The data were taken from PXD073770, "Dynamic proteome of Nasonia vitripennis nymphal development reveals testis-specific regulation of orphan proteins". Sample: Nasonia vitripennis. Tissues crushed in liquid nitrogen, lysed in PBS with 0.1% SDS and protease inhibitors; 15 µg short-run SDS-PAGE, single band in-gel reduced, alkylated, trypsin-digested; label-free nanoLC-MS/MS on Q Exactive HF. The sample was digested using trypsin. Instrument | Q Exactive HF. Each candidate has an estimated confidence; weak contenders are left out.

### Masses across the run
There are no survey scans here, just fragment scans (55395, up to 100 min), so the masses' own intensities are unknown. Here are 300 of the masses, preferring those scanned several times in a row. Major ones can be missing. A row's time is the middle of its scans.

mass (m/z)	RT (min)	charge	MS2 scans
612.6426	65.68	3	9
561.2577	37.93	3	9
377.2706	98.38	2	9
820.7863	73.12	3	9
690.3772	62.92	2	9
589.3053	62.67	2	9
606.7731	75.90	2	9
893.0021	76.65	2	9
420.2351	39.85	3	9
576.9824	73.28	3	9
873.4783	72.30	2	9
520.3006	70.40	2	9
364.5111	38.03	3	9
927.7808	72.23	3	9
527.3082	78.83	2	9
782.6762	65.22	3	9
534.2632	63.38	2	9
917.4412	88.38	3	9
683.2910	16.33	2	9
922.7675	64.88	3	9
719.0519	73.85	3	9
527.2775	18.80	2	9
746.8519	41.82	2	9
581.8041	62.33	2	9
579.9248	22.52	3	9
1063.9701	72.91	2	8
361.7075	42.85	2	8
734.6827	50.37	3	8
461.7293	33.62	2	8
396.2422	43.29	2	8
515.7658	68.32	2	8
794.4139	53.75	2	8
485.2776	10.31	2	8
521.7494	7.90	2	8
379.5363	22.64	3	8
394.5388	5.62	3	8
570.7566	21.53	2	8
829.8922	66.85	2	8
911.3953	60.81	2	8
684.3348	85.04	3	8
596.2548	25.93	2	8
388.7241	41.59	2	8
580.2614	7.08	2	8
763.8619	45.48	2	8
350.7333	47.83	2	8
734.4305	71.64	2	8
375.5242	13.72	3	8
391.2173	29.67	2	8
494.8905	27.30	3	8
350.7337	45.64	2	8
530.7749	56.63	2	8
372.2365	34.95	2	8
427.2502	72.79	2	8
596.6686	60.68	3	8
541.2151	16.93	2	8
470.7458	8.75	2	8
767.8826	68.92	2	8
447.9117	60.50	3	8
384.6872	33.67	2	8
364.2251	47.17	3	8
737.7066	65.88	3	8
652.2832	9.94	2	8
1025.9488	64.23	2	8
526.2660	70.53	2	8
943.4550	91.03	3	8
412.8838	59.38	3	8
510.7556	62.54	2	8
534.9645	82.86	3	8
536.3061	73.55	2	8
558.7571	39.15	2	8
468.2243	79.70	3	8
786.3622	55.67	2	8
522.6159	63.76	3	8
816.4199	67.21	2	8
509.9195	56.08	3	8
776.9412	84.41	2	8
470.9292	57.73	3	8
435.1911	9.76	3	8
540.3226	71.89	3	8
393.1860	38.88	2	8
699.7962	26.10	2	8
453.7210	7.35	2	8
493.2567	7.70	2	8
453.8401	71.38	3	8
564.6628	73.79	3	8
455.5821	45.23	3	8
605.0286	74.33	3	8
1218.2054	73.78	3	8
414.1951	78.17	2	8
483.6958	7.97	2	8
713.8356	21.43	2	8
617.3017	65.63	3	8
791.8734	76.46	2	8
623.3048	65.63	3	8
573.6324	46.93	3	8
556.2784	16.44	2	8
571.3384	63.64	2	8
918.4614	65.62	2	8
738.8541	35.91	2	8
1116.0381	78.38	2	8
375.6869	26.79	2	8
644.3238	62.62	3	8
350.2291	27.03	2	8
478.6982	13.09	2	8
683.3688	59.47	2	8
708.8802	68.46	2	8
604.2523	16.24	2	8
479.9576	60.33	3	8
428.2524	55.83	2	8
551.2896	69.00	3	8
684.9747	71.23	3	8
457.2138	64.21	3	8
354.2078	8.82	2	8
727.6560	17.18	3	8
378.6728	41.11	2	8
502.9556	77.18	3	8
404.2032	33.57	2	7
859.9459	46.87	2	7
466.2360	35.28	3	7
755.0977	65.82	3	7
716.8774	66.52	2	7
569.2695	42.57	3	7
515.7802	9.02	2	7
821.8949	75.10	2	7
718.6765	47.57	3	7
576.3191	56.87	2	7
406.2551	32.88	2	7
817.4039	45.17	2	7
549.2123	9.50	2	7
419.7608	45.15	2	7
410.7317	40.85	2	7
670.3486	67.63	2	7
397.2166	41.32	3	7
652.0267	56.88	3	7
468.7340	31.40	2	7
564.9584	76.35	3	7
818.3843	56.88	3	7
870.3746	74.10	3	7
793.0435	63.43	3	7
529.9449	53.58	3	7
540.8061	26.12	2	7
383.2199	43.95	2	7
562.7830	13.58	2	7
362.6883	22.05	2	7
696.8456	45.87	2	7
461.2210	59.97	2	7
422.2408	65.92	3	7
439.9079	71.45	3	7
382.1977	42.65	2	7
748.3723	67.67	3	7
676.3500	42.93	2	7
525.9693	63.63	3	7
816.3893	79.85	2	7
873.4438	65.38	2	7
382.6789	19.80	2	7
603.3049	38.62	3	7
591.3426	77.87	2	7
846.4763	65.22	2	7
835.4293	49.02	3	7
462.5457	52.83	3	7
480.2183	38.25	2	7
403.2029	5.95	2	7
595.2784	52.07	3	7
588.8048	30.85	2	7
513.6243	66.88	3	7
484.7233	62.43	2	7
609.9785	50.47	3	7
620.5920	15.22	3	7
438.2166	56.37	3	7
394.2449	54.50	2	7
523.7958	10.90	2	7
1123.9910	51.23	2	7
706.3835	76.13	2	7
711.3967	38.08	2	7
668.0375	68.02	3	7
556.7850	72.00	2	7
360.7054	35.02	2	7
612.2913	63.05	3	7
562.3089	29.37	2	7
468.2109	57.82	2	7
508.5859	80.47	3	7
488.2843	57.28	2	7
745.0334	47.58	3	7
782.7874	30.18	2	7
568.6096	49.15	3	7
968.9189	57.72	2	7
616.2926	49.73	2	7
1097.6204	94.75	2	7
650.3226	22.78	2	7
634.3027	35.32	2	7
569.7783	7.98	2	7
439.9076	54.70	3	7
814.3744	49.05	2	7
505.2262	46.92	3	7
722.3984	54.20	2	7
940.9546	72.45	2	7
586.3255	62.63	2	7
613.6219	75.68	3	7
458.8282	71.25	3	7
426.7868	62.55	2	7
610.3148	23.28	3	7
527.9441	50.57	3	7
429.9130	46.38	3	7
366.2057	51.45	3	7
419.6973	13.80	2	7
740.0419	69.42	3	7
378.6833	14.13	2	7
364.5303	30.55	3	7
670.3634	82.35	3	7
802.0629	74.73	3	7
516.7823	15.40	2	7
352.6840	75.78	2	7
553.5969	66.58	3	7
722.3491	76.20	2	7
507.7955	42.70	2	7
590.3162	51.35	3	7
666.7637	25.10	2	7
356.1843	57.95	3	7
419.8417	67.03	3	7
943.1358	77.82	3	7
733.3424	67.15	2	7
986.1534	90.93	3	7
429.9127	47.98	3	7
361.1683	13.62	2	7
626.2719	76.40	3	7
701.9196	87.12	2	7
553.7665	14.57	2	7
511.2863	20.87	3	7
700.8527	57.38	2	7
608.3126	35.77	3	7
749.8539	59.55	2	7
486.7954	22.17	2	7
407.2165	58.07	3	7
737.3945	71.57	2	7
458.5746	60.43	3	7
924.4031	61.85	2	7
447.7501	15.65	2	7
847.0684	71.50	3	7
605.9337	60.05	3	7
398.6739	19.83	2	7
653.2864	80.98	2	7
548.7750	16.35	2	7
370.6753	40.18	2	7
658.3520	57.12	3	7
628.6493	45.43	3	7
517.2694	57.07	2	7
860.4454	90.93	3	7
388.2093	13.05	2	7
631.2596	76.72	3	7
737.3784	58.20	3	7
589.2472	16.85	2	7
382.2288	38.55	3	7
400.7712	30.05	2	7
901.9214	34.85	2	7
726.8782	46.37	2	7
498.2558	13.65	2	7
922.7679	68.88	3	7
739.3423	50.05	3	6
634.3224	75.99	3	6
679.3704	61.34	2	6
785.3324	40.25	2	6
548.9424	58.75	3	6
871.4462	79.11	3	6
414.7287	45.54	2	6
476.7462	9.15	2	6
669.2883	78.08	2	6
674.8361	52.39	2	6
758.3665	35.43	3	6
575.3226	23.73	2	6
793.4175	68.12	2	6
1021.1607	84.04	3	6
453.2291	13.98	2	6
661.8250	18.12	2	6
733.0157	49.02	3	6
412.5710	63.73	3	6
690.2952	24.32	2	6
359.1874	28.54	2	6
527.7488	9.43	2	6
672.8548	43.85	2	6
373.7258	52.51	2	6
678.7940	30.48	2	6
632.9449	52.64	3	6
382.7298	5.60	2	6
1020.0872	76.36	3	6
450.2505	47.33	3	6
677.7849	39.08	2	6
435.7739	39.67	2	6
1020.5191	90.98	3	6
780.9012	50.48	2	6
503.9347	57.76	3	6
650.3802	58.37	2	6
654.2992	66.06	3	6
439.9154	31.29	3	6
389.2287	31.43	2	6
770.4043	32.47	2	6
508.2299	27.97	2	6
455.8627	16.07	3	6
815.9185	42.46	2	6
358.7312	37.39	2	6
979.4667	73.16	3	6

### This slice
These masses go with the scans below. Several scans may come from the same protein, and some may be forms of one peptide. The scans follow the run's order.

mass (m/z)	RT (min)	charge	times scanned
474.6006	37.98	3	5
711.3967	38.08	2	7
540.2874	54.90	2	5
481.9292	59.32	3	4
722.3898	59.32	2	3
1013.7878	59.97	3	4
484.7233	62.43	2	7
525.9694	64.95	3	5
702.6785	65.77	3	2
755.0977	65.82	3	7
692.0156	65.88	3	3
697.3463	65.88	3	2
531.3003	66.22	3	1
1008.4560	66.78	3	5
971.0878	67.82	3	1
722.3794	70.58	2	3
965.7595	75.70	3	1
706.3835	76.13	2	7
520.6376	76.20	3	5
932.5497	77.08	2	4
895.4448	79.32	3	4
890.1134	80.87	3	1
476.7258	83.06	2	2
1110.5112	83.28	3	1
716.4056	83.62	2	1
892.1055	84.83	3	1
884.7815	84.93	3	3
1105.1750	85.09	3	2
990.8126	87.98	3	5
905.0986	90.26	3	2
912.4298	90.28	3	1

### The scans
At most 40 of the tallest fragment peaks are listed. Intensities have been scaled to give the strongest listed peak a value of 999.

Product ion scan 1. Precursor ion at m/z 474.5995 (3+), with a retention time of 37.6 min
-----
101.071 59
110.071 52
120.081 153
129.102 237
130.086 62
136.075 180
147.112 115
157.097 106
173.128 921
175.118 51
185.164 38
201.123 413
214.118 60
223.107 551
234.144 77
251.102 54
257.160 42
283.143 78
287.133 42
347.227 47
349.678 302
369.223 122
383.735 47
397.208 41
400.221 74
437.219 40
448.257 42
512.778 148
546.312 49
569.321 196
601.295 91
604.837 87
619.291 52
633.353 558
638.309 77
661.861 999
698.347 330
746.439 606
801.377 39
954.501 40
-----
First choice: VGGAIEEQLRPPR - secure, 99%
Protein: Beta-ureidopropionase (100114526, A0A7M7G229)
Labelled peaks: 175.118: y1 +R, 369.223: y3 +PP, 383.735: y6++ +QLR, 448.257: y7++ +E, 512.778: y8++ +E, 569.321: y9++ +I, 604.837: y10++ +A, 633.353: y11++ +G, 661.861: y12++ +G, 157.097: b2 +VG, 214.118: b3 +G, 638.309: b7-H2O, 129.102: a2, 101.071: Imm-Q

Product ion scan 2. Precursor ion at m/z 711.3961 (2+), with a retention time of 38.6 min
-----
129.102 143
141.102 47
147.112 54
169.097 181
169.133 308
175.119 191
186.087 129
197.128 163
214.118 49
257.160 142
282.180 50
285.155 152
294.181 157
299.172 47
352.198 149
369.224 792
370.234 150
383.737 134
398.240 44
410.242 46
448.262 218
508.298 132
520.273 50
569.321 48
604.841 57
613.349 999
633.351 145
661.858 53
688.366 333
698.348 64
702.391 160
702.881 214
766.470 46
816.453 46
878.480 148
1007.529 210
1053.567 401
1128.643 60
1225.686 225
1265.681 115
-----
Same neutral mass as scan 1, in a different charge state. Recurring here: scan 1's y1, y3, y6++, y7++, y9++, y10++, y11++ and y12++.
First choice: VGGAIEEQLRPPR - secure, 99%
Protein: Beta-ureidopropionase (100114526, A0A7M7G229)
Labelled peaks: 175.119: y1 +R, 369.224: y3 +PP, 766.470: y6 +QLR, 383.737: y6++, 448.262: y7++ +E, 569.321: y9++ +IE, 604.841: y10++ +A, 633.351: y11++ +G, 661.858: y12++ +G, 214.118: b3 +VGG, 285.155: b4 +A, 398.240: b5 +I, 1053.567: b10, 352.198: y3-NH3, 508.298: y4-NH3, 878.480: y7-NH3, 1007.529: y8-NH3, 129.102: a2, 257.160: a4, 702.391: p-H2O++, 702.881: p-NH3++, 186.087: internal-GGA, 299.172: internal-GGAI
Likely co-fragmented peptide: PVPAIQKPAPEFK (2+, m/z 711.41): 147.112: y1, 197.128: b2, 294.181: b3, 520.273: y4, 688.366: y6, 1128.643: b11, 1225.686: y11

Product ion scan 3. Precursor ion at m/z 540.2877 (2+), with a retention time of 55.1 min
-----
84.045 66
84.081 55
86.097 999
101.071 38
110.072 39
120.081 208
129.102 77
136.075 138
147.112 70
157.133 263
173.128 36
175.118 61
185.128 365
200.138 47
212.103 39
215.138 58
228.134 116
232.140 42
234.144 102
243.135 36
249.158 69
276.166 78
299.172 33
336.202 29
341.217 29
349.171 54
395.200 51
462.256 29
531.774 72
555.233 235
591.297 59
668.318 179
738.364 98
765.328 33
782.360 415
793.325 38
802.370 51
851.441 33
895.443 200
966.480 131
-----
First choice: IAINIC(+57.02)YGR - secure, 99%
Protein: Beta-ureidopropionase (100114526, A0A7M7G229)
Labelled peaks: 175.118: y1 +R, 232.140: y2 +G, 395.200: y3 +Y, 555.233: y4 +C(+57.02), 668.318: y5 +I, 782.360: y6 +N, 895.443: y7 +I, 966.480: y8 +A, 185.128: b2 +IA, 765.328: y6-NH3, 157.133: a2, 531.774: p-NH3++, 200.138: internal-IN-CO, 228.134: internal-IN, 299.172: internal-AIN, 341.217: internal-INI, 86.097: Imm-L/I, 136.075: Imm-Y
Likely co-fragmented peptide: QTLFEIDSK (2+, m/z 540.78): 147.112: y1, 234.144: y2, 349.171: y3, 462.256: y4, 591.297: y5, 738.364: y6

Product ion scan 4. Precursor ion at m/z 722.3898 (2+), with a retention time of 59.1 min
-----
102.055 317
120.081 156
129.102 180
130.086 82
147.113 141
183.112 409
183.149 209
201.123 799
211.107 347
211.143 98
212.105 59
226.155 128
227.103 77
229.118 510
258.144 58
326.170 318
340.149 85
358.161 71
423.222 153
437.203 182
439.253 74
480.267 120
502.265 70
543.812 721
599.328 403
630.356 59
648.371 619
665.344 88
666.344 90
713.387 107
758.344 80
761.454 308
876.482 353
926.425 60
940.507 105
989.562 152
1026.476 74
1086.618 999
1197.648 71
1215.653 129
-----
First choice: EVEPLDLPKFEK - secure, 99%
Protein: Beta-ureidopropionase (100114526, A0A7M7G229)
Labelled peaks: 147.113: y1 +K, 423.222: y3 +FE, 648.371: y5 +PK, 761.454: y6 +L, 876.482: y7 +D, 989.562: y8 +L, 1086.618: y9 +P, 543.812: y9++, 1215.653: y10 +E, 229.118: b2 +EV, 358.161: b3 +E, 129.102: y1-H2O, 130.086: y1-NH3, 258.144: y2-H2O, 630.356: y5-H2O, 1197.648: y10-H2O, 599.328: y10-H2O++, 211.107: b2-H2O, 340.149: b3-H2O, 437.203: b4-H2O, 102.055: a1, 201.123: a2, 713.387: p-H2O++, 183.149: internal-PL-CO, 211.143: internal-PL, 226.155: internal-PK, 227.103: internal-EP, 326.170: internal-VEP, 439.253: internal-VEPL, 502.265: internal-PKFE, 120.081: Imm-F

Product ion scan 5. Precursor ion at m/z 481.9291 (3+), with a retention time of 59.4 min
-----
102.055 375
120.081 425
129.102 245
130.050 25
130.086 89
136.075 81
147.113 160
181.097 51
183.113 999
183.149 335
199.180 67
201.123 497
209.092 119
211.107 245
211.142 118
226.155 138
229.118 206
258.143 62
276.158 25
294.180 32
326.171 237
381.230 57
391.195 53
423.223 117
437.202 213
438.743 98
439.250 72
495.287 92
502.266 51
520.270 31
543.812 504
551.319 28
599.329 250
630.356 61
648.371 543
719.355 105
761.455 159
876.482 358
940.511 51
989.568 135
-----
Same neutral mass as scan 4, at another charge and at about the same time. Recurring here: that scan's b2, y1, y3, y5, y6, y7, y8 and y9++.
First choice: EVEPLDLPKFEK - secure, 99%
Protein: Beta-ureidopropionase (100114526, A0A7M7G229)
Labelled peaks: 147.113: y1 +K, 276.158: y2 +E, 423.223: y3 +F, 551.319: y4 +K, 648.371: y5 +P, 761.455: y6 +L, 381.230: y6++, 876.482: y7 +D, 438.743: y7++, 989.568: y8 +L, 495.287: y8++, 543.812: y9++ +P, 229.118: b2 +EV, 129.102: y1-H2O, 130.086: y1-NH3, 258.143: y2-H2O, 630.356: y5-H2O, 599.329: y10-H2O++, 211.107: b2-H2O, 437.202: b4-H2O, 102.055: a1, 201.123: a2, 183.149: internal-PL-CO, 211.142: internal-PL, 226.155: internal-PK, 326.171: internal-VEP, 502.266: internal-PKFE, 120.081: Imm-F

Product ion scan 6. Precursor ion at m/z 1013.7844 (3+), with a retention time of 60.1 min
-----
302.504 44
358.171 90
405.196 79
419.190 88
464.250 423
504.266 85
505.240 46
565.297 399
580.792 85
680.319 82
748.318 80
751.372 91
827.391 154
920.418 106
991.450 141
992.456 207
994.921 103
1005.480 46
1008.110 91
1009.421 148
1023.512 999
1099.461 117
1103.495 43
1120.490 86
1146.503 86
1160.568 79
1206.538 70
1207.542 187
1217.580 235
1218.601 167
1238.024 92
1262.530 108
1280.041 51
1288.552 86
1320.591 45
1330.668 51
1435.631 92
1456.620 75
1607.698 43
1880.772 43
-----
First choice: KNDFNESTYYM(+15.99)EGNLGHPVFDTPYGK - secure, 99%
Protein: Beta-ureidopropionase (100114526, A0A7M7G229)
Labelled peaks: 464.250: y4, 565.297: y5 +T, 680.319: y6 +D, 827.391: y7 +F, 1023.512: y9 +PV, 1160.568: y10 +H, 580.792: y10++, 1217.580: y11 +G, 1330.668: y12 +L, 751.372: y14++ +GN, 1146.503: y20++, 358.171: b3 +KND, 505.240: b4 +F, 748.318: b6 +NE, 1099.461: b9 +STY, 1262.530: b10 +Y, 1238.024: b21++, 1288.552: b22++ +T, 405.196: y7-H2O++, 1280.041: b22-NH3++, 992.456: p-CH4SO+++, 1008.110: p-NH3+++, 419.190: internal-TPYG

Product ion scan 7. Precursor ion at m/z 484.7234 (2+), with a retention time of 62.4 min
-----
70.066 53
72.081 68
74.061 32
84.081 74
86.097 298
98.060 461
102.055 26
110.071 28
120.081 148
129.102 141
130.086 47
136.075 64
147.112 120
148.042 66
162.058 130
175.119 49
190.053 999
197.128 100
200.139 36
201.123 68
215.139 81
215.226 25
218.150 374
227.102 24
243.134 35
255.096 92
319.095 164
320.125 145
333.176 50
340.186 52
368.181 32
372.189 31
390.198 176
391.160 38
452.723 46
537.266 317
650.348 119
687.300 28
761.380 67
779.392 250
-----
First choice: (+42.01)-M(+15.99)EIFGDAK - secure, 99%
Protein: Beta-ureidopropionase (100114526, A0A7M7G229)
Labelled peaks: 147.112: y1 +K, 218.150: y2 +A, 333.176: y3 +D, 390.198: y4 +G, 537.266: y5 +F, 650.348: y6 +I, 779.392: y7 +E, 190.053: b1 +(+42.01)-M(+15.99), 319.095: b2 +E, 129.102: y1-H2O, 130.086: y1-NH3, 200.139: y2-H2O, 201.123: y2-NH3, 372.189: y4-H2O, 761.380: y7-H2O, 255.096: b2-CH4SO, 368.181: b3-CH4SO, 687.300: b6-CH4SO, 162.058: a1, 452.723: p-CH4SO++, 215.139: internal-EI-CO, 243.134: internal-EI, 320.125: internal-FGD, 391.160: internal-FGDA, 84.081: Imm-K-NH3, 86.097: Imm-L/I, 102.055: Imm-E, 120.081: Imm-F

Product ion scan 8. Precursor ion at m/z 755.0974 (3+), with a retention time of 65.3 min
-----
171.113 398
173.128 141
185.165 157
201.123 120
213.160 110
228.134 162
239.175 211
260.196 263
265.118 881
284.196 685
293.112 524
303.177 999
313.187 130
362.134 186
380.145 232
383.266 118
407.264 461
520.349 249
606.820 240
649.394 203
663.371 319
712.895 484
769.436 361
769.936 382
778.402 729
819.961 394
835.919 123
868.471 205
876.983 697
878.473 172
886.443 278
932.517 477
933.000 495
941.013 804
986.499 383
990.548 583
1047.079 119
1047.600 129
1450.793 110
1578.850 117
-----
First choice: VAIVQNTIVLPTTEPIRDQR - secure, 99%
Protein: Beta-ureidopropionase (100114526, A0A7M7G229)
Labelled peaks: 303.177: y2 +QR, 606.820: y10++, 712.895: y12++ +VL, 769.436: y13++ +I, 819.961: y14++ +T, 876.983: y15++ +N, 941.013: y16++ +Q, 990.548: y17++ +V, 1047.079: y18++ +I, 171.113: b2 +VA, 284.196: b3 +I, 383.266: b4 +V, 868.471: y15-NH3++, 185.165: internal-IV-CO, 213.160: internal-IV, 228.134: internal-VQ, 769.936: y13++ 13C

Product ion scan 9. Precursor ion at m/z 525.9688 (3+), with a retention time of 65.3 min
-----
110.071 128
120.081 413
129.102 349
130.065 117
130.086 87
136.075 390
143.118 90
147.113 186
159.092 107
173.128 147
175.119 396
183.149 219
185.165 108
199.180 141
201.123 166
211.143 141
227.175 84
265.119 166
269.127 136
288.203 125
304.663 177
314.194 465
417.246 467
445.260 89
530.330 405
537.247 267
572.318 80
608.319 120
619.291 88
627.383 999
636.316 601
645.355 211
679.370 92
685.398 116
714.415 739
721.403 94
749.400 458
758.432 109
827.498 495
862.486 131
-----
First choice: KFNM(+15.99)VIISPILER - secure, 99%
Protein: Beta-ureidopropionase (100114526, A0A7M7G229)
Labelled peaks: 175.119: y1 +R, 417.246: y3 +LE, 530.330: y4 +I, 627.383: y5 +P, 314.194: y5++, 714.415: y6 +S, 827.498: y7 +I, 537.247: b4, 269.127: b4++, 636.316: b5 +V, 749.400: b6 +I, 862.486: b7 +I, 572.318: b5-CH4SO, 619.291: b5-NH3, 685.398: b6-CH4SO, 608.319: a5, 721.403: a6, 173.128: internal-IS-CO, 183.149: internal-PI-CO, 199.180: internal-II-CO, 201.123: internal-IS, 211.143: internal-PI, 227.175: internal-II, 120.081: Imm-F

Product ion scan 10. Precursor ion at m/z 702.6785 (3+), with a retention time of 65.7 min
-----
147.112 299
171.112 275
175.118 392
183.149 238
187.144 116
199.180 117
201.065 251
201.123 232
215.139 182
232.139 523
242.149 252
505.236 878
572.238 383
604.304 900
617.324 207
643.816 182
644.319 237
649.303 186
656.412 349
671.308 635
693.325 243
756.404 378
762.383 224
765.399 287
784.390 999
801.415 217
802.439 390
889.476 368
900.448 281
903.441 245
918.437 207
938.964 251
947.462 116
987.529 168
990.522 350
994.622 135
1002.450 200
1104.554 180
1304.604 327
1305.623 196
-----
First choice: DRNGEVLW(+31.99)NTSVVVGTDGR - probable, 90%
Protein: Beta-ureidopropionase (100114526, A0A7M7G229)
Labelled peaks: 175.118: y1 +R, 232.139: y2 +G, 505.236: y5 +GTD, 604.304: y6 +V, 802.439: y8 +VV, 889.476: y9 +S, 990.522: y10 +T, 1104.554: y11 +N, 572.238: b5, 671.308: b6 +V, 784.390: b7 +L, 1002.450: b8 +W(+31.99), 1304.604: b11 +NTS, 1305.623: y12-NH3, 693.325: b12-H2O++

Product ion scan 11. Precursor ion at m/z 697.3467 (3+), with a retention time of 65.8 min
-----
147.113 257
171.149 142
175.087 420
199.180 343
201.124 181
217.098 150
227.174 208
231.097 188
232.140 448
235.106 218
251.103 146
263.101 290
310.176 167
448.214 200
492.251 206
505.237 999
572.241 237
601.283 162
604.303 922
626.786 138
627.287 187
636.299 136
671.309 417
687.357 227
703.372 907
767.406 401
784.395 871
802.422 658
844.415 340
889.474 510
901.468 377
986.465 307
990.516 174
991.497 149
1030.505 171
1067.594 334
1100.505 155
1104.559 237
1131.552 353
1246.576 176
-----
Against scan 10, the neutral mass is about 16.00 Da lighter. Shared peaks include scan 10's b6, b7, y2, y5, y6, y9, y10 and y11. Moved by the same mass: scan 10's b8 to 986.465.
First choice: DRNGEVLW(+15.99)NTSVVVGTDGR - favoured, 75%
Protein: Beta-ureidopropionase (100114526, A0A7M7G229), if the peptide is right
Labelled peaks: 232.140: y2 +GR, 448.214: y4 +TD, 505.237: y5 +G, 604.303: y6 +V, 703.372: y7 +V, 889.474: y9 +SV, 990.516: y10 +T, 1104.559: y11 +N, 572.241: b5, 671.309: b6 +V, 784.395: b7 +L, 986.465: b8 +W(+15.99), 1100.505: b9 +N, 601.283: b10++ +T, 844.415: y16-NH3++

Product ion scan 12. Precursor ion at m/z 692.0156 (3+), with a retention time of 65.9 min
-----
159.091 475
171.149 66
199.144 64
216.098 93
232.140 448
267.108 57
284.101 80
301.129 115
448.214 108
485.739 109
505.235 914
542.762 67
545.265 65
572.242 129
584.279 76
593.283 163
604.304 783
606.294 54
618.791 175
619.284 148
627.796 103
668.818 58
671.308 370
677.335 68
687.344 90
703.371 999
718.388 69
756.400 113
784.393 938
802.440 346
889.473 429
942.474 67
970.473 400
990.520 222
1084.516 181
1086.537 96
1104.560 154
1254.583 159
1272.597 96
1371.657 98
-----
Compared with scan 10, this peptide measures about 31.99 Da lighter. Recurring here: scan 10's b7, y2, y5, y6, y8, y9, y10 and y11. Moved by the same mass: scan 10's b8 to 970.473, b11 to 1272.597.
First choice: DRNGEVLWNTSVVVGTDGR - secure, 99%
Protein: Beta-ureidopropionase (100114526, A0A7M7G229)
Labelled peaks: 232.140: y2 +GR, 448.214: y4 +TD, 505.235: y5 +G, 604.304: y6 +V, 703.371: y7 +V, 802.440: y8 +V, 889.473: y9 +S, 990.520: y10 +T, 1104.560: y11 +N, 572.242: b5, 671.308: b6 +V, 784.393: b7 +L, 970.473: b8 +W, 485.739: b8++, 1084.516: b9 +N, 542.762: b9++, 593.283: b10++ +T, 1272.597: b11 +S, 1371.657: b12 +V, 216.098: y4-NH3++, 584.279: b10-H2O++, 1254.583: b11-H2O, 627.796: b11-H2O++, 677.335: b12-H2O++, 756.400: a7, 942.474: a8, 171.149: internal-VV-CO, 199.144: internal-VV, 301.129: internal-WN, 159.091: Imm-W

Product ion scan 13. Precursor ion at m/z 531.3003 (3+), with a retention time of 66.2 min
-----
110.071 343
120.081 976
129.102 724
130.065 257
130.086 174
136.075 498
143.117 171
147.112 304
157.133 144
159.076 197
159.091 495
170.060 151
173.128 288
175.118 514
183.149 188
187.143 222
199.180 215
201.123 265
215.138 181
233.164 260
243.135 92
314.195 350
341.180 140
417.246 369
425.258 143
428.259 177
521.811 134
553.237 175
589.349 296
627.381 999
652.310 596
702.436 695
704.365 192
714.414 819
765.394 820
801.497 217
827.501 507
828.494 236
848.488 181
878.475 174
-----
Against scan 9, the neutral mass is about 15.99 Da heavier. Recurring here: that scan's y1, y3, y5, y5++, y6 and y7. Shifted by that mass: that scan's b4 to 553.237, b5 to 652.310, b6 to 765.394, b7 to 878.475.
First choice: KFNM(+31.99)VIISPILER - probable, 85%
Protein: Beta-ureidopropionase (100114526, A0A7M7G229)
Labelled peaks: 175.118: y1 +R, 417.246: y3 +LE, 627.381: y5 +PI, 314.195: y5++, 714.414: y6 +S, 827.501: y7 +I, 553.237: b4, 652.310: b5 +V, 765.394: b6 +I, 878.475: b7 +I, 173.128: internal-IS-CO, 201.123: internal-IS, 215.138: internal-LE-CO, 243.135: internal-LE, 120.081: Imm-F

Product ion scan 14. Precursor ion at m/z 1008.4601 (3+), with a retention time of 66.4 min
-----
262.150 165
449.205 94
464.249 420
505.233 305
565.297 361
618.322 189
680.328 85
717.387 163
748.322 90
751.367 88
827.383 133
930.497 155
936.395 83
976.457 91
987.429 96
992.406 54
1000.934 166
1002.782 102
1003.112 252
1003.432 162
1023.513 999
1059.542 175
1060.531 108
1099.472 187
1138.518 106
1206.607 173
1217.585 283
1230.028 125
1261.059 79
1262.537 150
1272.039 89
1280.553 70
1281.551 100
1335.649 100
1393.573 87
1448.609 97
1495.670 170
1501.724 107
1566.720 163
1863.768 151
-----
Against scan 6, this peptide measures about 15.97 Da lighter. Recurring here: scan 6's b10, y4, y5, y6, y7, y9, y11 and y14++. Shifted by that mass, divided by the ion's charge: that scan's b21++ to 1230.028, b22++ to 1280.553, y20++ to 1138.518.
First choice: KNDFNESTYYMEGNLGHPVFDTPYGK - secure, 99%
Protein: Beta-ureidopropionase (100114526, A0A7M7G229)
Labelled peaks: 464.249: y4, 565.297: y5 +T, 680.328: y6 +D, 827.383: y7 +F, 1023.513: y9 +PV, 1217.585: y11 +GH, 1501.724: y14 +GNL, 751.367: y14++, 1138.518: y20++, 505.233: b4, 748.322: b6 +NE, 936.395: b8 +ST, 1099.472: b9 +Y, 1262.537: b10 +Y, 1393.573: b11 +M, 1863.768: b16, 1000.934: b17++ +H, 1230.028: b21++, 1280.553: b22++ +T, 992.406: b17-NH3++, 1272.039: b22-NH3++, 1002.782: p-NH3+++, 1003.112: p-NH3+++ 13C

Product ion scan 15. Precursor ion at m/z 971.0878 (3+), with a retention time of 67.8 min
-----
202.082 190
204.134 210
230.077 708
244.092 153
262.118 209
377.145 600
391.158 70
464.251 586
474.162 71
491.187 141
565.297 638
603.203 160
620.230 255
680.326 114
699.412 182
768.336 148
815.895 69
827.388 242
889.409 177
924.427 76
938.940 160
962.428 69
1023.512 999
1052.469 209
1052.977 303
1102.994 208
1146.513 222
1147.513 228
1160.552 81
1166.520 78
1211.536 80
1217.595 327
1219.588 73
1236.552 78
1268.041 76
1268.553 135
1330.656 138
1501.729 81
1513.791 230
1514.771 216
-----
Relative to scan 6, this peptide measures about 128.09 Da lighter. Shared peaks include that scan's y5, y6, y7, y9, y10, y11, y12 and y20++. Moved by the same mass: scan 6's b3 to 230.077 (b2 here), b4 to 377.145 (b3 here), b6 to 620.230 (b5 here).
First choice: NDFNESTYYM(+15.99)EGNLGHPVFDTPYGK - secure, 99%
Protein: Beta-ureidopropionase (100114526, A0A7M7G229)
Labelled peaks: 204.134: y2 +GK, 464.251: y4 +PY, 565.297: y5 +T, 680.326: y6 +D, 827.388: y7 +F, 1023.512: y9 +PV, 1160.552: y10 +H, 1217.595: y11 +G, 1330.656: y12 +L, 1501.729: y14 +GN, 815.895: y15++ +E, 889.409: y16++ +M(+15.99), 1052.469: y18++ +YY, 1102.994: y19++ +T, 1146.513: y20++ +S, 1268.041: y22++ +NE, 230.077: b2 +ND, 377.145: b3 +F, 491.187: b4 +N, 620.230: b5 +E, 962.428: y17-NH3++, 474.162: b4-NH3, 603.203: b5-NH3, 202.082: a2, 244.092: internal-NE, 262.118: internal-FN, 391.158: internal-FNE, 1052.977: y18++ 13C, 1268.553: y22++ 13C

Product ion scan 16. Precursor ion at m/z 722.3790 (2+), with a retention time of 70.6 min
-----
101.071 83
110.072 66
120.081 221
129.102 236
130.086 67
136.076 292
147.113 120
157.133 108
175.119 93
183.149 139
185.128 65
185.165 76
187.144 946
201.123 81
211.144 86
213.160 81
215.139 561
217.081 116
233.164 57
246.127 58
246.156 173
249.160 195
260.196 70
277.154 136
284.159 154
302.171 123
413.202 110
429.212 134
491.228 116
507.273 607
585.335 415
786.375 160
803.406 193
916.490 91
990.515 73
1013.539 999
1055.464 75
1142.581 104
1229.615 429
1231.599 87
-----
First choice: TLSEPIW(+31.99)PIEAR - probable, 90%
Protein: Beta-ureidopropionase (100114526, A0A7M7G229)
Labelled peaks: 175.119: y1 +R, 246.156: y2 +A, 585.335: y5 +PIE, 803.406: y6 +W(+31.99), 916.490: y7 +I, 1013.539: y8 +P, 507.273: y8++, 1142.581: y9 +E, 1229.615: y10 +S, 215.139: b2 +TL, 302.171: b3 +S, 786.375: y6-NH3, 284.159: b3-H2O, 413.202: b4-H2O, 187.144: a2, 183.149: internal-PI-CO, 201.123: internal-LS, 211.144: internal-PI, 217.081: internal-SE, 429.212: internal-PIW(+31.99)

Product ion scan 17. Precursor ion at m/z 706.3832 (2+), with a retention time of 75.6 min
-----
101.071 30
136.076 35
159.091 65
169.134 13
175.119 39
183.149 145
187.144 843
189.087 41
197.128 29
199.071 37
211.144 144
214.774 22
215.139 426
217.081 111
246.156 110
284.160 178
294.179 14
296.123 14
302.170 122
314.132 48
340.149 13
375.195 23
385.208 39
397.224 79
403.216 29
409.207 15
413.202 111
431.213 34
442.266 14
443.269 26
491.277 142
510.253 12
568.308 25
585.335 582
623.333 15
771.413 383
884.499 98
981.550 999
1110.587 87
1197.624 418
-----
Compared with scan 16, this peptide measures about 31.99 Da lighter. Recurring here: scan 16's b2, b3, y1, y2 and y5. Shifted by that mass, divided by the ion's charge: that scan's y6 to 771.413, y7 to 884.499, y8 to 981.550, y8++ to 491.277, y9 to 1110.587.
First choice: TLSEPIWPIEAR - secure, 99%
Protein: Beta-ureidopropionase (100114526, A0A7M7G229)
Labelled peaks: 175.119: y1 +R, 246.156: y2 +A, 375.195: y3 +E, 585.335: y5 +PI, 771.413: y6 +W, 884.499: y7 +I, 981.550: y8 +P, 491.277: y8++, 1110.587: y9 +E, 1197.624: y10 +S, 215.139: b2 +TL, 302.170: b3 +S, 431.213: b4 +E, 568.308: y5-NH3, 197.128: b2-H2O, 284.160: b3-H2O, 413.202: b4-H2O, 510.253: b5-H2O, 623.333: b6-H2O, 187.144: a2, 403.216: a4, 183.149: internal-PI-CO, 189.087: internal-SE-CO, 199.071: internal-SE-H2O, 211.144: internal-PI, 217.081: internal-SE, 296.123: internal-SEP-H2O, 314.132: internal-SEP, 397.224: internal-PIW, 159.091: Imm-W

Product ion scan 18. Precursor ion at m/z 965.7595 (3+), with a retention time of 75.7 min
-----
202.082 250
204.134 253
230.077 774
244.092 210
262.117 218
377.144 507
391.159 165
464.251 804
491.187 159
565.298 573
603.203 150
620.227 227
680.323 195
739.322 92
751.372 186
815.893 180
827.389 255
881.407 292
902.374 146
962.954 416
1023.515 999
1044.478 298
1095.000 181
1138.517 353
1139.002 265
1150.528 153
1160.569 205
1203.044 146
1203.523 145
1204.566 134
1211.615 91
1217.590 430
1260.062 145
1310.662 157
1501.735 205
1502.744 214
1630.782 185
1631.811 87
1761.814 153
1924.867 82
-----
Relative to scan 15, this peptide measures about 15.98 Da lighter. The peaks in common include that scan's y5, y6, y7, y9, y10, y11, y14 and y15++. Shifted by that mass, divided by the ion's charge: that scan's y16++ to 881.407, y18++ to 1044.478, y19++ to 1095.000, y20++ to 1138.517, y22++ to 1260.062.
First choice: NDFNESTYYMEGNLGHPVFDTPYGK - secure, 99%
Protein: Beta-ureidopropionase (100114526, A0A7M7G229)
Labelled peaks: 204.134: y2 +GK, 464.251: y4 +PY, 565.298: y5 +T, 680.323: y6 +D, 827.389: y7 +F, 1023.515: y9 +PV, 1160.569: y10 +H, 1217.590: y11 +G, 1501.735: y14 +GNL, 751.372: y14++, 1630.782: y15 +E, 815.893: y15++, 1761.814: y16 +M, 881.407: y16++, 1924.867: y17 +Y, 962.954: y17++, 1044.478: y18++ +Y, 1095.000: y19++ +T, 1138.517: y20++ +S, 1203.044: y21++ +E, 1260.062: y22++ +N, 230.077: b2 +ND, 377.144: b3 +F, 491.187: b4 +N, 620.227: b5 +E, 603.203: b5-NH3, 202.082: a2, 244.092: internal-NE, 262.117: internal-FN, 391.159: internal-FNE, 1502.744: y14 13C

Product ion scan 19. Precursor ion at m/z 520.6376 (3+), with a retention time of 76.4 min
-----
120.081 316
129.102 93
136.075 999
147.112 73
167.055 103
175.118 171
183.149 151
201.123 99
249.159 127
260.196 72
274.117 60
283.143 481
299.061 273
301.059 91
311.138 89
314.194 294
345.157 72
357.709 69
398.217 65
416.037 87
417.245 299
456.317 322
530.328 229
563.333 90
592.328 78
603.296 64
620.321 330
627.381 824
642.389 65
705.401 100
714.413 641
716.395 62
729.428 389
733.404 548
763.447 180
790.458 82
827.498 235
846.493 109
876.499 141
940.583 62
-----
Compared with scan 9, this peptide measures about 15.99 Da lighter. Shared peaks include that scan's y1, y3, y4, y5, y5++, y6 and y7. Moved by the same mass: scan 9's b5 to 620.321, b6 to 733.404, b7 to 846.493.
First choice: KFNMVIISPILER - secure, 99%
Protein: Beta-ureidopropionase (100114526, A0A7M7G229)
Labelled peaks: 175.118: y1 +R, 417.245: y3 +LE, 530.328: y4 +I, 627.381: y5 +P, 314.194: y5++, 714.413: y6 +S, 357.709: y6++, 827.498: y7 +I, 940.583: y8 +I, 620.321: b5, 733.404: b6 +I, 846.493: b7 +I, 603.296: b5-NH3, 592.328: a5, 201.123: internal-IS, 345.157: internal-NMV, 120.081: Imm-F

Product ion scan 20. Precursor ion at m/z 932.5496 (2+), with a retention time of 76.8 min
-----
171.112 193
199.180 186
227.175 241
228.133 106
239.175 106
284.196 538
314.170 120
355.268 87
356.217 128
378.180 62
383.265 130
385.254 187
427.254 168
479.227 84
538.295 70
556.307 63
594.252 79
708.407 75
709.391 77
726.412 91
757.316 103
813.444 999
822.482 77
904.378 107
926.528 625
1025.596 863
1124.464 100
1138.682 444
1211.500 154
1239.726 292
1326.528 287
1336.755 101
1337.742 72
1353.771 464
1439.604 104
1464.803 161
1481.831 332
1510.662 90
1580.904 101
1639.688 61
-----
Compared with scan 8, this peptide measures about 399.19 Da lighter. Shared peaks include scan 8's b2, b3 and b4.
First choice: VAIVQNTIVLPTTEPIR - secure, 99%
Protein: Beta-ureidopropionase (100114526, A0A7M7G229)
Labelled peaks: 385.254: y3 +PIR, 813.444: y7, 926.528: y8 +L, 1025.596: y9 +V, 1138.682: y10 +I, 1239.726: y11 +T, 1353.771: y12 +N, 1481.831: y13 +Q, 1580.904: y14 +V, 171.112: b2 +VA, 284.196: b3 +I, 383.265: b4 +V, 726.412: b7 +QNT, 1464.803: y13-NH3, 708.407: b7-H2O, 709.391: b7-NH3, 355.268: a4, 228.133: internal-VQ

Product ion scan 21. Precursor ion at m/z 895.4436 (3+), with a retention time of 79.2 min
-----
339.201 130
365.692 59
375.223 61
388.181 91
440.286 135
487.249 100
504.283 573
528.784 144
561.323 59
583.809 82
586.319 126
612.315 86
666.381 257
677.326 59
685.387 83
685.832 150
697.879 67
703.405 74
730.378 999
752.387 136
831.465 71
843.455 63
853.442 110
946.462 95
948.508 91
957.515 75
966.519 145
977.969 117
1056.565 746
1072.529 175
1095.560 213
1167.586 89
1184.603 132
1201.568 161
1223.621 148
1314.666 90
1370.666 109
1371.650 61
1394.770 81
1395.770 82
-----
First choice: TTGLEHLTLEQM(+15.99)LEDNLPEPM(+15.99)LK - secure, 99%
Protein: Beta-ureidopropionase (100114526, A0A7M7G229)
Labelled peaks: 504.283: y4, 730.378: y6 +PE, 365.692: y6++, 843.455: y7 +L, 957.515: y8 +N, 1072.529: y9 +D, 1201.568: y10 +E, 1314.666: y11 +L, 752.387: b7, 853.442: b8 +T, 966.519: b9 +L, 1095.560: b10 +E, 1223.621: b11 +Q, 612.315: b11++, 1370.666: b12 +M(+15.99), 685.832: b12++, 977.969: b17++, 440.286: y4-CH4SO, 666.381: y6-CH4SO, 948.508: b9-H2O, 677.326: b12-NH3++

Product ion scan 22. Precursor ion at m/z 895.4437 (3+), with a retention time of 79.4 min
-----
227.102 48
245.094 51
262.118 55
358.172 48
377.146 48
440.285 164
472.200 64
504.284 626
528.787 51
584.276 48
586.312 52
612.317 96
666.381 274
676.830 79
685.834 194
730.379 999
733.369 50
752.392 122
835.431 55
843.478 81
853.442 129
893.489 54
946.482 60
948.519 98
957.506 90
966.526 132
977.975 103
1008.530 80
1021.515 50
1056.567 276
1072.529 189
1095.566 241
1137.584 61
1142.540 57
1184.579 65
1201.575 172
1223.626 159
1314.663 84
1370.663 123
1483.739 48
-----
The same precursor as scan 21 and at about the same time. Recurring here: that scan's b12++, b17++, y4, y6, y8, y9, y10 and y11.
First choice: TTGLEHLTLEQM(+15.99)LEDNLPEPM(+15.99)LK - secure, 99%
Protein: Beta-ureidopropionase (100114526, A0A7M7G229)
Labelled peaks: 504.284: y4, 730.379: y6 +PE, 957.506: y8 +NL, 1072.529: y9 +D, 1201.575: y10 +E, 1314.663: y11 +L, 752.392: b7, 853.442: b8 +T, 966.526: b9 +L, 1095.566: b10 +E, 1223.626: b11 +Q, 612.317: b11++, 1370.663: b12 +M(+15.99), 685.834: b12++, 1483.739: b13 +L, 977.975: b17++, 440.285: y4-CH4SO, 666.381: y6-CH4SO, 1008.530: y9-CH4SO, 1137.584: y10-CH4SO, 835.431: b8-H2O, 948.519: b9-H2O, 676.830: b12-H2O++, 733.369: b13-H2O++, 227.102: internal-PE, 245.094: internal-PM(+15.99), 472.200: internal-LEDN, 584.276: internal-PEPM(+15.99)L

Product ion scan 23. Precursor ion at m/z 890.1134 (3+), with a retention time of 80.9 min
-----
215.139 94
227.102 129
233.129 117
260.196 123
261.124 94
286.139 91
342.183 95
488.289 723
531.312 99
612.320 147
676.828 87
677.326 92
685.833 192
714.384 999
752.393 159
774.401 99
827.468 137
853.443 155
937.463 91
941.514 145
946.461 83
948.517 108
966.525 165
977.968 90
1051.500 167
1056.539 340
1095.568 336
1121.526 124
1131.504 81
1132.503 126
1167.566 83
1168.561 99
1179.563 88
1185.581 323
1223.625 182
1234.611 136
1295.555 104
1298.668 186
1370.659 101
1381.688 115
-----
Relative to scan 21, the neutral mass is about 15.99 Da lighter. The peaks in common include scan 21's b8, b9, b10, b11, b11++, b12, b12++ and b17++. Moved by the same mass: scan 21's y4 to 488.289, y6 to 714.384, y7 to 827.468, y8 to 941.514, y9 to 1056.539.
First choice: TTGLEHLTLEQM(+15.99)LEDNLPEPMLK - secure, 99%
Protein: Beta-ureidopropionase (100114526, A0A7M7G229)
Labelled peaks: 260.196: y2 +LK, 488.289: y4 +PM, 714.384: y6 +PE, 827.468: y7 +L, 941.514: y8 +N, 1056.539: y9 +D, 1185.581: y10 +E, 1298.668: y11 +L, 752.393: b7, 853.443: b8 +T, 966.525: b9 +L, 1095.568: b10 +E, 1223.625: b11 +Q, 612.320: b11++, 1370.659: b12 +M(+15.99), 685.833: b12++, 977.968: b17++, 1167.566: y10-H2O, 1168.561: y10-NH3, 948.517: b9-H2O, 676.828: b12-H2O++, 677.326: b12-NH3++, 215.139: internal-LT, 227.102: internal-PE, 342.183: internal-PML
Likely co-fragmented peptide: EIGYSYEFEPYLQNYENPSTVK (3+, m/z 890.75): 531.312: y5, 774.401: y7, 937.463: y8, 1051.500: y9, 1179.563: y10

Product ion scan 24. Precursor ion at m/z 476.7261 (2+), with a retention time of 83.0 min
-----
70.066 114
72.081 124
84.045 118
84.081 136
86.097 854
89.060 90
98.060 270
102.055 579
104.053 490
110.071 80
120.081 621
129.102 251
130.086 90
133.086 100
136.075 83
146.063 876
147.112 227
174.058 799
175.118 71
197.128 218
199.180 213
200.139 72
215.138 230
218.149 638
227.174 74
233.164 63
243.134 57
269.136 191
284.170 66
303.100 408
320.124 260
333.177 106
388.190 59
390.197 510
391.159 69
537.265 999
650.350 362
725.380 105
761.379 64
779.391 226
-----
Relative to scan 7, the neutral mass is about 15.99 Da lighter. The peaks in common include that scan's y1, y2, y3, y4, y5, y6 and y7. Moved by the same mass: that scan's b1 to 174.058, b2 to 303.100.
First choice: (+42.01)-MEIFGDAK - secure, 99%
Protein: Beta-ureidopropionase (100114526, A0A7M7G229)
Labelled peaks: 147.112: y1 +K, 218.149: y2 +A, 333.177: y3 +D, 390.197: y4 +G, 537.265: y5 +F, 269.136: y5++, 650.350: y6 +I, 779.391: y7 +E, 174.058: b1 +(+42.01)-M, 303.100: b2 +E, 129.102: y1-H2O, 130.086: y1-NH3, 200.139: y2-H2O, 761.379: y7-H2O, 146.063: a1, 388.190: a3, 215.138: internal-EI-CO, 243.134: internal-EI, 320.124: internal-FGD, 391.159: internal-FGDA, 84.045: Imm-E-H2O, 84.081: Imm-K-NH3, 86.097: Imm-L/I, 102.055: Imm-E, 104.053: Imm-M, 120.081: Imm-F

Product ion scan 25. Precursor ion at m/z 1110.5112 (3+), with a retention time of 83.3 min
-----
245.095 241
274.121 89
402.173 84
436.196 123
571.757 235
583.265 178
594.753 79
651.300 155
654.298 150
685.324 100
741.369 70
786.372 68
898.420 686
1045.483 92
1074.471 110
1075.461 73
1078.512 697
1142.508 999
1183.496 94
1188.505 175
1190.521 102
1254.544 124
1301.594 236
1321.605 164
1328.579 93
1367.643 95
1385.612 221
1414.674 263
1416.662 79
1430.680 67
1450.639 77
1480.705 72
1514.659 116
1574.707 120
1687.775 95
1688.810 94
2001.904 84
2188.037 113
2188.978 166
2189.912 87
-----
First choice: YIEHAATC(+57.02)GANILC(+57.02)LQEGWPM(+15.99)PFAFC(+57.02)TR - probable, 90%
Protein: Beta-ureidopropionase (100114526, A0A7M7G229)
Labelled peaks: 436.196: y3 +C(+57.02)TR, 583.265: y4 +F, 654.298: y5 +A, 898.420: y7 +PF, 1142.508: y9 +PM(+15.99), 571.757: y9++, 1328.579: y10 +W, 1385.612: y11 +G, 1514.659: y12 +E, 685.324: b6, 786.372: b7 +T, 1074.471: b10 +C(+57.02)GA, 1188.505: b11 +N, 594.753: b11++, 1301.594: b12 +I, 651.300: b12++, 1414.674: b13 +L, 1574.707: b14 +C(+57.02), 1687.775: b15 +L, 2001.904: b18 +QEG, 1078.512: y9-CH4SO, 1321.605: y11-CH4SO, 245.095: internal-PM(+15.99), 274.121: internal-LC(+57.02)

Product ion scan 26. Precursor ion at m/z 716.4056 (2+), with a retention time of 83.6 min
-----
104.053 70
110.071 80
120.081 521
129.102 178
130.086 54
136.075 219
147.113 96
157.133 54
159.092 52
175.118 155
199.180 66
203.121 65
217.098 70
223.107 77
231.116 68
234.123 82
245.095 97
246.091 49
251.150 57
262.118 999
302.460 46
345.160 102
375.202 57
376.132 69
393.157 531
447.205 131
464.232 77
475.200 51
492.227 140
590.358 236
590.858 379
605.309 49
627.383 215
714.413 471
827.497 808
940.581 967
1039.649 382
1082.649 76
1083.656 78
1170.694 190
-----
Relative to scan 19, the neutral mass is about 128.09 Da lighter. Shared peaks include that scan's y1, y5, y6, y7 and y8. Shifted by that mass: that scan's b5 to 492.227 (b4 here), b6 to 605.309 (b5 here).
First choice: FNMVIISPILER - secure, 99%
Protein: Beta-ureidopropionase (100114526, A0A7M7G229)
Labelled peaks: 175.118: y1 +R, 627.383: y5, 714.413: y6 +S, 827.497: y7 +I, 940.581: y8 +I, 1039.649: y9 +V, 1170.694: y10 +M, 262.118: b2 +FN, 393.157: b3 +M, 492.227: b4 +V, 605.309: b5 +I, 245.095: b2-NH3, 376.132: b3-NH3, 475.200: b4-NH3, 234.123: a2, 464.232: a4, 203.121: internal-MV-CO, 231.116: internal-MV, 246.091: internal-NM, 345.160: internal-NMV, 104.053: Imm-M, 120.081: Imm-F

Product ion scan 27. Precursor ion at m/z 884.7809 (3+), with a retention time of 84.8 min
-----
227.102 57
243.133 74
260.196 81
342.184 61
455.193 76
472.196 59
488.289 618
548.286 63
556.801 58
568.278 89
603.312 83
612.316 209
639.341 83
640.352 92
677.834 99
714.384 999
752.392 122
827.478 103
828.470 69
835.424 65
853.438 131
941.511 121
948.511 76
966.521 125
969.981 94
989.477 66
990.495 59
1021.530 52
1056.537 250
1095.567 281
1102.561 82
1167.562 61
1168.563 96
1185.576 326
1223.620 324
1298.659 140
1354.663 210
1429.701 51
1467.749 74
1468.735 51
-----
Relative to scan 23, the neutral mass is about 16.00 Da lighter. The peaks in common include that scan's b11++, y2, y4, y6, y8, y9, y10 and y11. Moved by the same mass, divided by the ion's charge: scan 23's b12 to 1354.663, b12++ to 677.834, b17++ to 969.981.
First choice: TTGLEHLTLEQMLEDNLPEPMLK - secure, 99%
Protein: Beta-ureidopropionase (100114526, A0A7M7G229)
Labelled peaks: 260.196: y2 +LK, 488.289: y4 +PM, 714.384: y6 +PE, 941.511: y8 +NL, 1056.537: y9 +D, 1185.576: y10 +E, 1298.659: y11 +L, 1429.701: y12 +M, 752.392: b7, 853.438: b8 +T, 966.521: b9 +L, 1095.567: b10 +E, 548.286: b10++, 1223.620: b11 +Q, 612.316: b11++, 1354.663: b12 +M, 677.834: b12++, 1467.749: b13 +L, 969.981: b17++, 1167.562: y10-H2O, 835.424: b8-H2O, 948.511: b9-H2O, 603.312: b11-H2O++, 227.102: internal-PE, 243.133: internal-LE, 342.184: internal-PML, 455.193: internal-PEPM, 568.278: internal-PEPML

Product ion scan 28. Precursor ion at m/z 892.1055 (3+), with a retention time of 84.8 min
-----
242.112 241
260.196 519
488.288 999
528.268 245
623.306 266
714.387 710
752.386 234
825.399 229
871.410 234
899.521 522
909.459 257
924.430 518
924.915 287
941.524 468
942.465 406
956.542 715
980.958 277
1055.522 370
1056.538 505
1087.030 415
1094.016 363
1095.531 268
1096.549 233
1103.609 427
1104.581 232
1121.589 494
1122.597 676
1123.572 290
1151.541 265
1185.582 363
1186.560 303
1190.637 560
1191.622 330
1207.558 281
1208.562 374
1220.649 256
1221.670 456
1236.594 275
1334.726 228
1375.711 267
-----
Relative to scan 27, the neutral mass is about 21.97 Da heavier. Shared peaks include scan 27's b7, y2, y4, y6, y8, y9 and y10. Moved by the same mass, divided by the ion's charge: scan 27's b11++ to 623.306, b17++ to 980.958.
First choice: TTGLEHLTLEQMLEDNLPEPMLK plus a sodium ion in place of a proton (+21.982 Da), site not determined - probable, 90%
Protein: Beta-ureidopropionase (100114526, A0A7M7G229)
Labelled peaks: 260.196: y2 +LK, 488.288: y4 +PM, 714.387: y6 +PE, 941.524: y8 +NL, 1056.538: y9 +D, 1185.582: y10 +E, 1087.030: y18++, 1151.541: y19++ +E, 1236.594: y21++ +GL, 752.386: b7, 623.306: b11++, 924.430: b16++, 980.958: b17++ +L, 1094.016: b19++ +PE, 242.112: b3-H2O

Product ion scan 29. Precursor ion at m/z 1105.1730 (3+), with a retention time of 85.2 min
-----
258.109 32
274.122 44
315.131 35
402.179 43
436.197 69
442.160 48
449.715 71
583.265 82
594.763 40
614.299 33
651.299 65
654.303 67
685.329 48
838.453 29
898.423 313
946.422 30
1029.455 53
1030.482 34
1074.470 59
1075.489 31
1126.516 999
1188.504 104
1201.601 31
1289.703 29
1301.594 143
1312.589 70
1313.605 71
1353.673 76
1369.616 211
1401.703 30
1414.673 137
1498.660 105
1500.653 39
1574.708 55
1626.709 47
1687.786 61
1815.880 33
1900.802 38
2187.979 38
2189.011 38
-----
Relative to scan 25, the neutral mass is about 16.01 Da lighter. Recurring here: that scan's b12++, b13, b14, b15, y3, y4, y5 and y7. Shifted by that mass: that scan's y9 to 1126.516, y10 to 1312.589, y11 to 1369.616, y12 to 1498.660.
First choice: YIEHAATC(+57.02)GANILC(+57.02)LQEGWPMPFAFC(+57.02)TR - secure, 99%
Protein: Beta-ureidopropionase (100114526, A0A7M7G229)
Labelled peaks: 436.197: y3 +C(+57.02)TR, 583.265: y4 +F, 654.303: y5 +A, 898.423: y7 +PF, 449.715: y7++, 1029.455: y8 +M, 1126.516: y9 +P, 1312.589: y10 +W, 1369.616: y11 +G, 1498.660: y12 +E, 1626.709: y13 +Q, 614.299: b5, 685.329: b6 +A, 1074.470: b10, 1188.504: b11 +N, 594.763: b11++, 1301.594: b12 +I, 651.299: b12++, 1414.673: b13 +L, 1574.708: b14 +C(+57.02), 1687.786: b15 +L, 2187.979: b19, 258.109: internal-QE, 274.122: internal-LC(+57.02), 315.131: internal-QEG, 402.179: internal-C(+57.02)LQ

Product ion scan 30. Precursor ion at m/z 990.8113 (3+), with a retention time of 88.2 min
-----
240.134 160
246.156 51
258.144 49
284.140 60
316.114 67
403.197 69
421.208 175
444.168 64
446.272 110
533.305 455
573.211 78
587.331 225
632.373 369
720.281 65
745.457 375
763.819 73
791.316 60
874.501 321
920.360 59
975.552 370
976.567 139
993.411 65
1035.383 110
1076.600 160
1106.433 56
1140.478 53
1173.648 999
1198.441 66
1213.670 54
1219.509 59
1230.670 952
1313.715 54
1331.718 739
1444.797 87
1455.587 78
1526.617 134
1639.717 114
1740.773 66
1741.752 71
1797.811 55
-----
First choice: EKYPWC(+57.02)EFAEDALTGPTTELVSSLAR - secure, 99%
Protein: Beta-ureidopropionase (100114526, A0A7M7G229)
Labelled peaks: 246.156: y2 +AR, 446.272: y4 +SL, 533.305: y5 +S, 632.373: y6 +V, 745.457: y7 +L, 874.501: y8 +E, 975.552: y9 +T, 1076.600: y10 +T, 1173.648: y11 +P, 587.331: y11++, 1230.670: y12 +G, 1331.718: y13 +T, 1444.797: y14 +L, 258.144: b2 +EK, 421.208: b3 +Y, 993.411: b7, 1140.478: b8 +F, 1455.587: b11 +AED, 1526.617: b12 +A, 763.819: b12++, 1639.717: b13 +L, 1740.773: b14 +T, 1797.811: b15 +G, 1313.715: y13-H2O, 240.134: b2-H2O, 403.197: b3-H2O, 284.140: internal-PW, 316.114: internal-AED, 444.168: internal-PWC(+57.02), 573.211: internal-PWC(+57.02)E, 720.281: internal-PWC(+57.02)EF, 791.316: internal-PWC(+57.02)EFA

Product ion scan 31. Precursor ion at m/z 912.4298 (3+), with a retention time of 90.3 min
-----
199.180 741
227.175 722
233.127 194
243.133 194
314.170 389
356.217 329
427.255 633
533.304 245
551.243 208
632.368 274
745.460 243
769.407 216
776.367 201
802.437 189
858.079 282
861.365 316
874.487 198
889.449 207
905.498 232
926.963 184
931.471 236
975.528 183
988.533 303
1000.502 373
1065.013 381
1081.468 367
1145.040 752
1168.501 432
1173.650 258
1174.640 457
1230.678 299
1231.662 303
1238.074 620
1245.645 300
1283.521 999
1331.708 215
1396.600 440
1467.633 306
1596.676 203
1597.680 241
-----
Compared with scan 30, the neutral mass is about 235.14 Da lighter. The peaks in common include that scan's y5, y6, y7, y8, y11, y12 and y13.
First choice: YPWC(+57.02)EFAEDALTGPTTELVSSLAR and a sodium ion in place of a proton (+21.982 Da), position not fixed by the fragments - probable, 90%
Protein: Beta-ureidopropionase (100114526, A0A7M7G229)
Labelled peaks: 533.304: y5, 632.368: y6 +V, 745.460: y7 +L, 874.487: y8 +E, 975.528: y9 +T, 1173.650: y11 +PT, 1230.678: y12 +G, 1331.708: y13 +T, 926.963: y18++, 1000.502: y19++ +F, 1065.013: y20++ +E, 1145.040: y21++ +C(+57.02), 1238.074: y22++ +W, 233.127: a2

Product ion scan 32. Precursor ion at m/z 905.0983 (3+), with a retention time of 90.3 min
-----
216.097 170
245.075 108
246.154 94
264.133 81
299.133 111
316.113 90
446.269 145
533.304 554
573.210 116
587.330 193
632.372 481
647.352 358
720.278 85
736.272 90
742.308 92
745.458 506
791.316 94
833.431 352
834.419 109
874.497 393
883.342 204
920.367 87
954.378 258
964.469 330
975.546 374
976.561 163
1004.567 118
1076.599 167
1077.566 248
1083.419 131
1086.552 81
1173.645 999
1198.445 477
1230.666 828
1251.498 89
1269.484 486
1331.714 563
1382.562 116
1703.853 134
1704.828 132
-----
Relative to scan 31, this peptide measures about 21.99 Da lighter. The peaks in common include scan 31's y5, y6, y7, y8, y9, y11, y12 and y13.
First choice: YPWC(+57.02)EFAEDALTGPTTELVSSLAR - secure, 99%
Protein: Beta-ureidopropionase (100114526, A0A7M7G229)
Labelled peaks: 246.154: y2 +AR, 446.269: y4 +SL, 533.304: y5 +S, 632.372: y6 +V, 745.458: y7 +L, 874.497: y8 +E, 975.546: y9 +T, 1076.599: y10 +T, 1173.645: y11 +P, 587.330: y11++, 1230.666: y12 +G, 1331.714: y13 +T, 736.272: b5, 883.342: b6 +F, 954.378: b7 +A, 1083.419: b8 +E, 1198.445: b9 +D, 1269.484: b10 +A, 1382.562: b11 +L, 245.075: internal-ED, 316.113: internal-AED, 573.210: internal-PWC(+57.02)E, 720.278: internal-PWC(+57.02)EF, 791.316: internal-PWC(+57.02)EFA

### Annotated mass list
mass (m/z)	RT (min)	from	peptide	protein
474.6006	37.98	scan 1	VGGAIEEQLRPPR	Beta-ureidopropionase (A0A7M7G229)
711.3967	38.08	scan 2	VGGAIEEQLRPPR	Beta-ureidopropionase (A0A7M7G229)
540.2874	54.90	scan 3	IAINIC(+57.02)YGR	Beta-ureidopropionase (A0A7M7G229)
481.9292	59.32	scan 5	EVEPLDLPKFEK	Beta-ureidopropionase (A0A7M7G229)
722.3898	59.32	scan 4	EVEPLDLPKFEK	Beta-ureidopropionase (A0A7M7G229)
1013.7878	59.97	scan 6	KNDFNESTYYM(+15.99)EGNLGHPVFDTPYGK	Beta-ureidopropionase (A0A7M7G229)
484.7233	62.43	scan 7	(+42.01)-M(+15.99)EIFGDAK	Beta-ureidopropionase (A0A7M7G229)
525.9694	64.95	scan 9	KFNM(+15.99)VIISPILER	Beta-ureidopropionase (A0A7M7G229)
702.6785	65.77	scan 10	DRNGEVLW(+31.99)NTSVVVGTDGR	Beta-ureidopropionase (A0A7M7G229)
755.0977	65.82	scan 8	VAIVQNTIVLPTTEPIRDQR	Beta-ureidopropionase (A0A7M7G229)
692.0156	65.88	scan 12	DRNGEVLWNTSVVVGTDGR	Beta-ureidopropionase (A0A7M7G229)
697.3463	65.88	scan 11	DRNGEVLW(+15.99)NTSVVVGTDGR (uncertain)	Beta-ureidopropionase (A0A7M7G229), if the peptide is right
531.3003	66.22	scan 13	KFNM(+31.99)VIISPILER	Beta-ureidopropionase (A0A7M7G229)
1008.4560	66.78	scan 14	KNDFNESTYYMEGNLGHPVFDTPYGK	Beta-ureidopropionase (A0A7M7G229)
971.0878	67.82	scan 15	NDFNESTYYM(+15.99)EGNLGHPVFDTPYGK	Beta-ureidopropionase (A0A7M7G229)
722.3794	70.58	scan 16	TLSEPIW(+31.99)PIEAR	Beta-ureidopropionase (A0A7M7G229)
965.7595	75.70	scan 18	NDFNESTYYMEGNLGHPVFDTPYGK	Beta-ureidopropionase (A0A7M7G229)
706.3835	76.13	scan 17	TLSEPIWPIEAR	Beta-ureidopropionase (A0A7M7G229)
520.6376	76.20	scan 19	KFNMVIISPILER	Beta-ureidopropionase (A0A7M7G229)
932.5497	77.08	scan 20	VAIVQNTIVLPTTEPIR	Beta-ureidopropionase (A0A7M7G229)
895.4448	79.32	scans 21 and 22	TTGLEHLTLEQM(+15.99)LEDNLPEPM(+15.99)LK	Beta-ureidopropionase (A0A7M7G229)
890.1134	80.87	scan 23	TTGLEHLTLEQM(+15.99)LEDNLPEPMLK	Beta-ureidopropionase (A0A7M7G229)
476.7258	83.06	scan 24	(+42.01)-MEIFGDAK	Beta-ureidopropionase (A0A7M7G229)
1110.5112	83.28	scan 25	YIEHAATC(+57.02)GANILC(+57.02)LQEGWPM(+15.99)PFAFC(+57.02)TR	Beta-ureidopropionase (A0A7M7G229)
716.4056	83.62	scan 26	FNMVIISPILER	Beta-ureidopropionase (A0A7M7G229)
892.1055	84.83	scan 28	TTGLEHLTLEQMLEDNLPEPMLK + a sodium ion in place of a proton (+21.982 Da) (site open)	Beta-ureidopropionase (A0A7M7G229)
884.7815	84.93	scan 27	TTGLEHLTLEQMLEDNLPEPMLK	Beta-ureidopropionase (A0A7M7G229)
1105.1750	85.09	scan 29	YIEHAATC(+57.02)GANILC(+57.02)LQEGWPMPFAFC(+57.02)TR	Beta-ureidopropionase (A0A7M7G229)
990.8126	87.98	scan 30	EKYPWC(+57.02)EFAEDALTGPTTELVSSLAR	Beta-ureidopropionase (A0A7M7G229)
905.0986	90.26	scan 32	YPWC(+57.02)EFAEDALTGPTTELVSSLAR	Beta-ureidopropionase (A0A7M7G229)
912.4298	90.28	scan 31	YPWC(+57.02)EFAEDALTGPTTELVSSLAR and a sodium ion in place of a proton (+21.982 Da), position not fixed by the fragments	Beta-ureidopropionase (A0A7M7G229)

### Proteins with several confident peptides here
- Scans 1, 2, 3, 4, 5, 6, 7, 8, 9, 10, 12, 13, 14, 15, 16, 17, 18, 19, 20, 21, 22, 23, 24, 25, 26, 27, 28, 29, 30, 31 and 32: 16 peptides of Beta-ureidopropionase (100114526, A0A7M7G229). These scans cover residues 1-31, 41-52, 63-75, 79-98, 108-193, 206-240 and 266-277 of its 388 residues. Scan 11 may belong here too.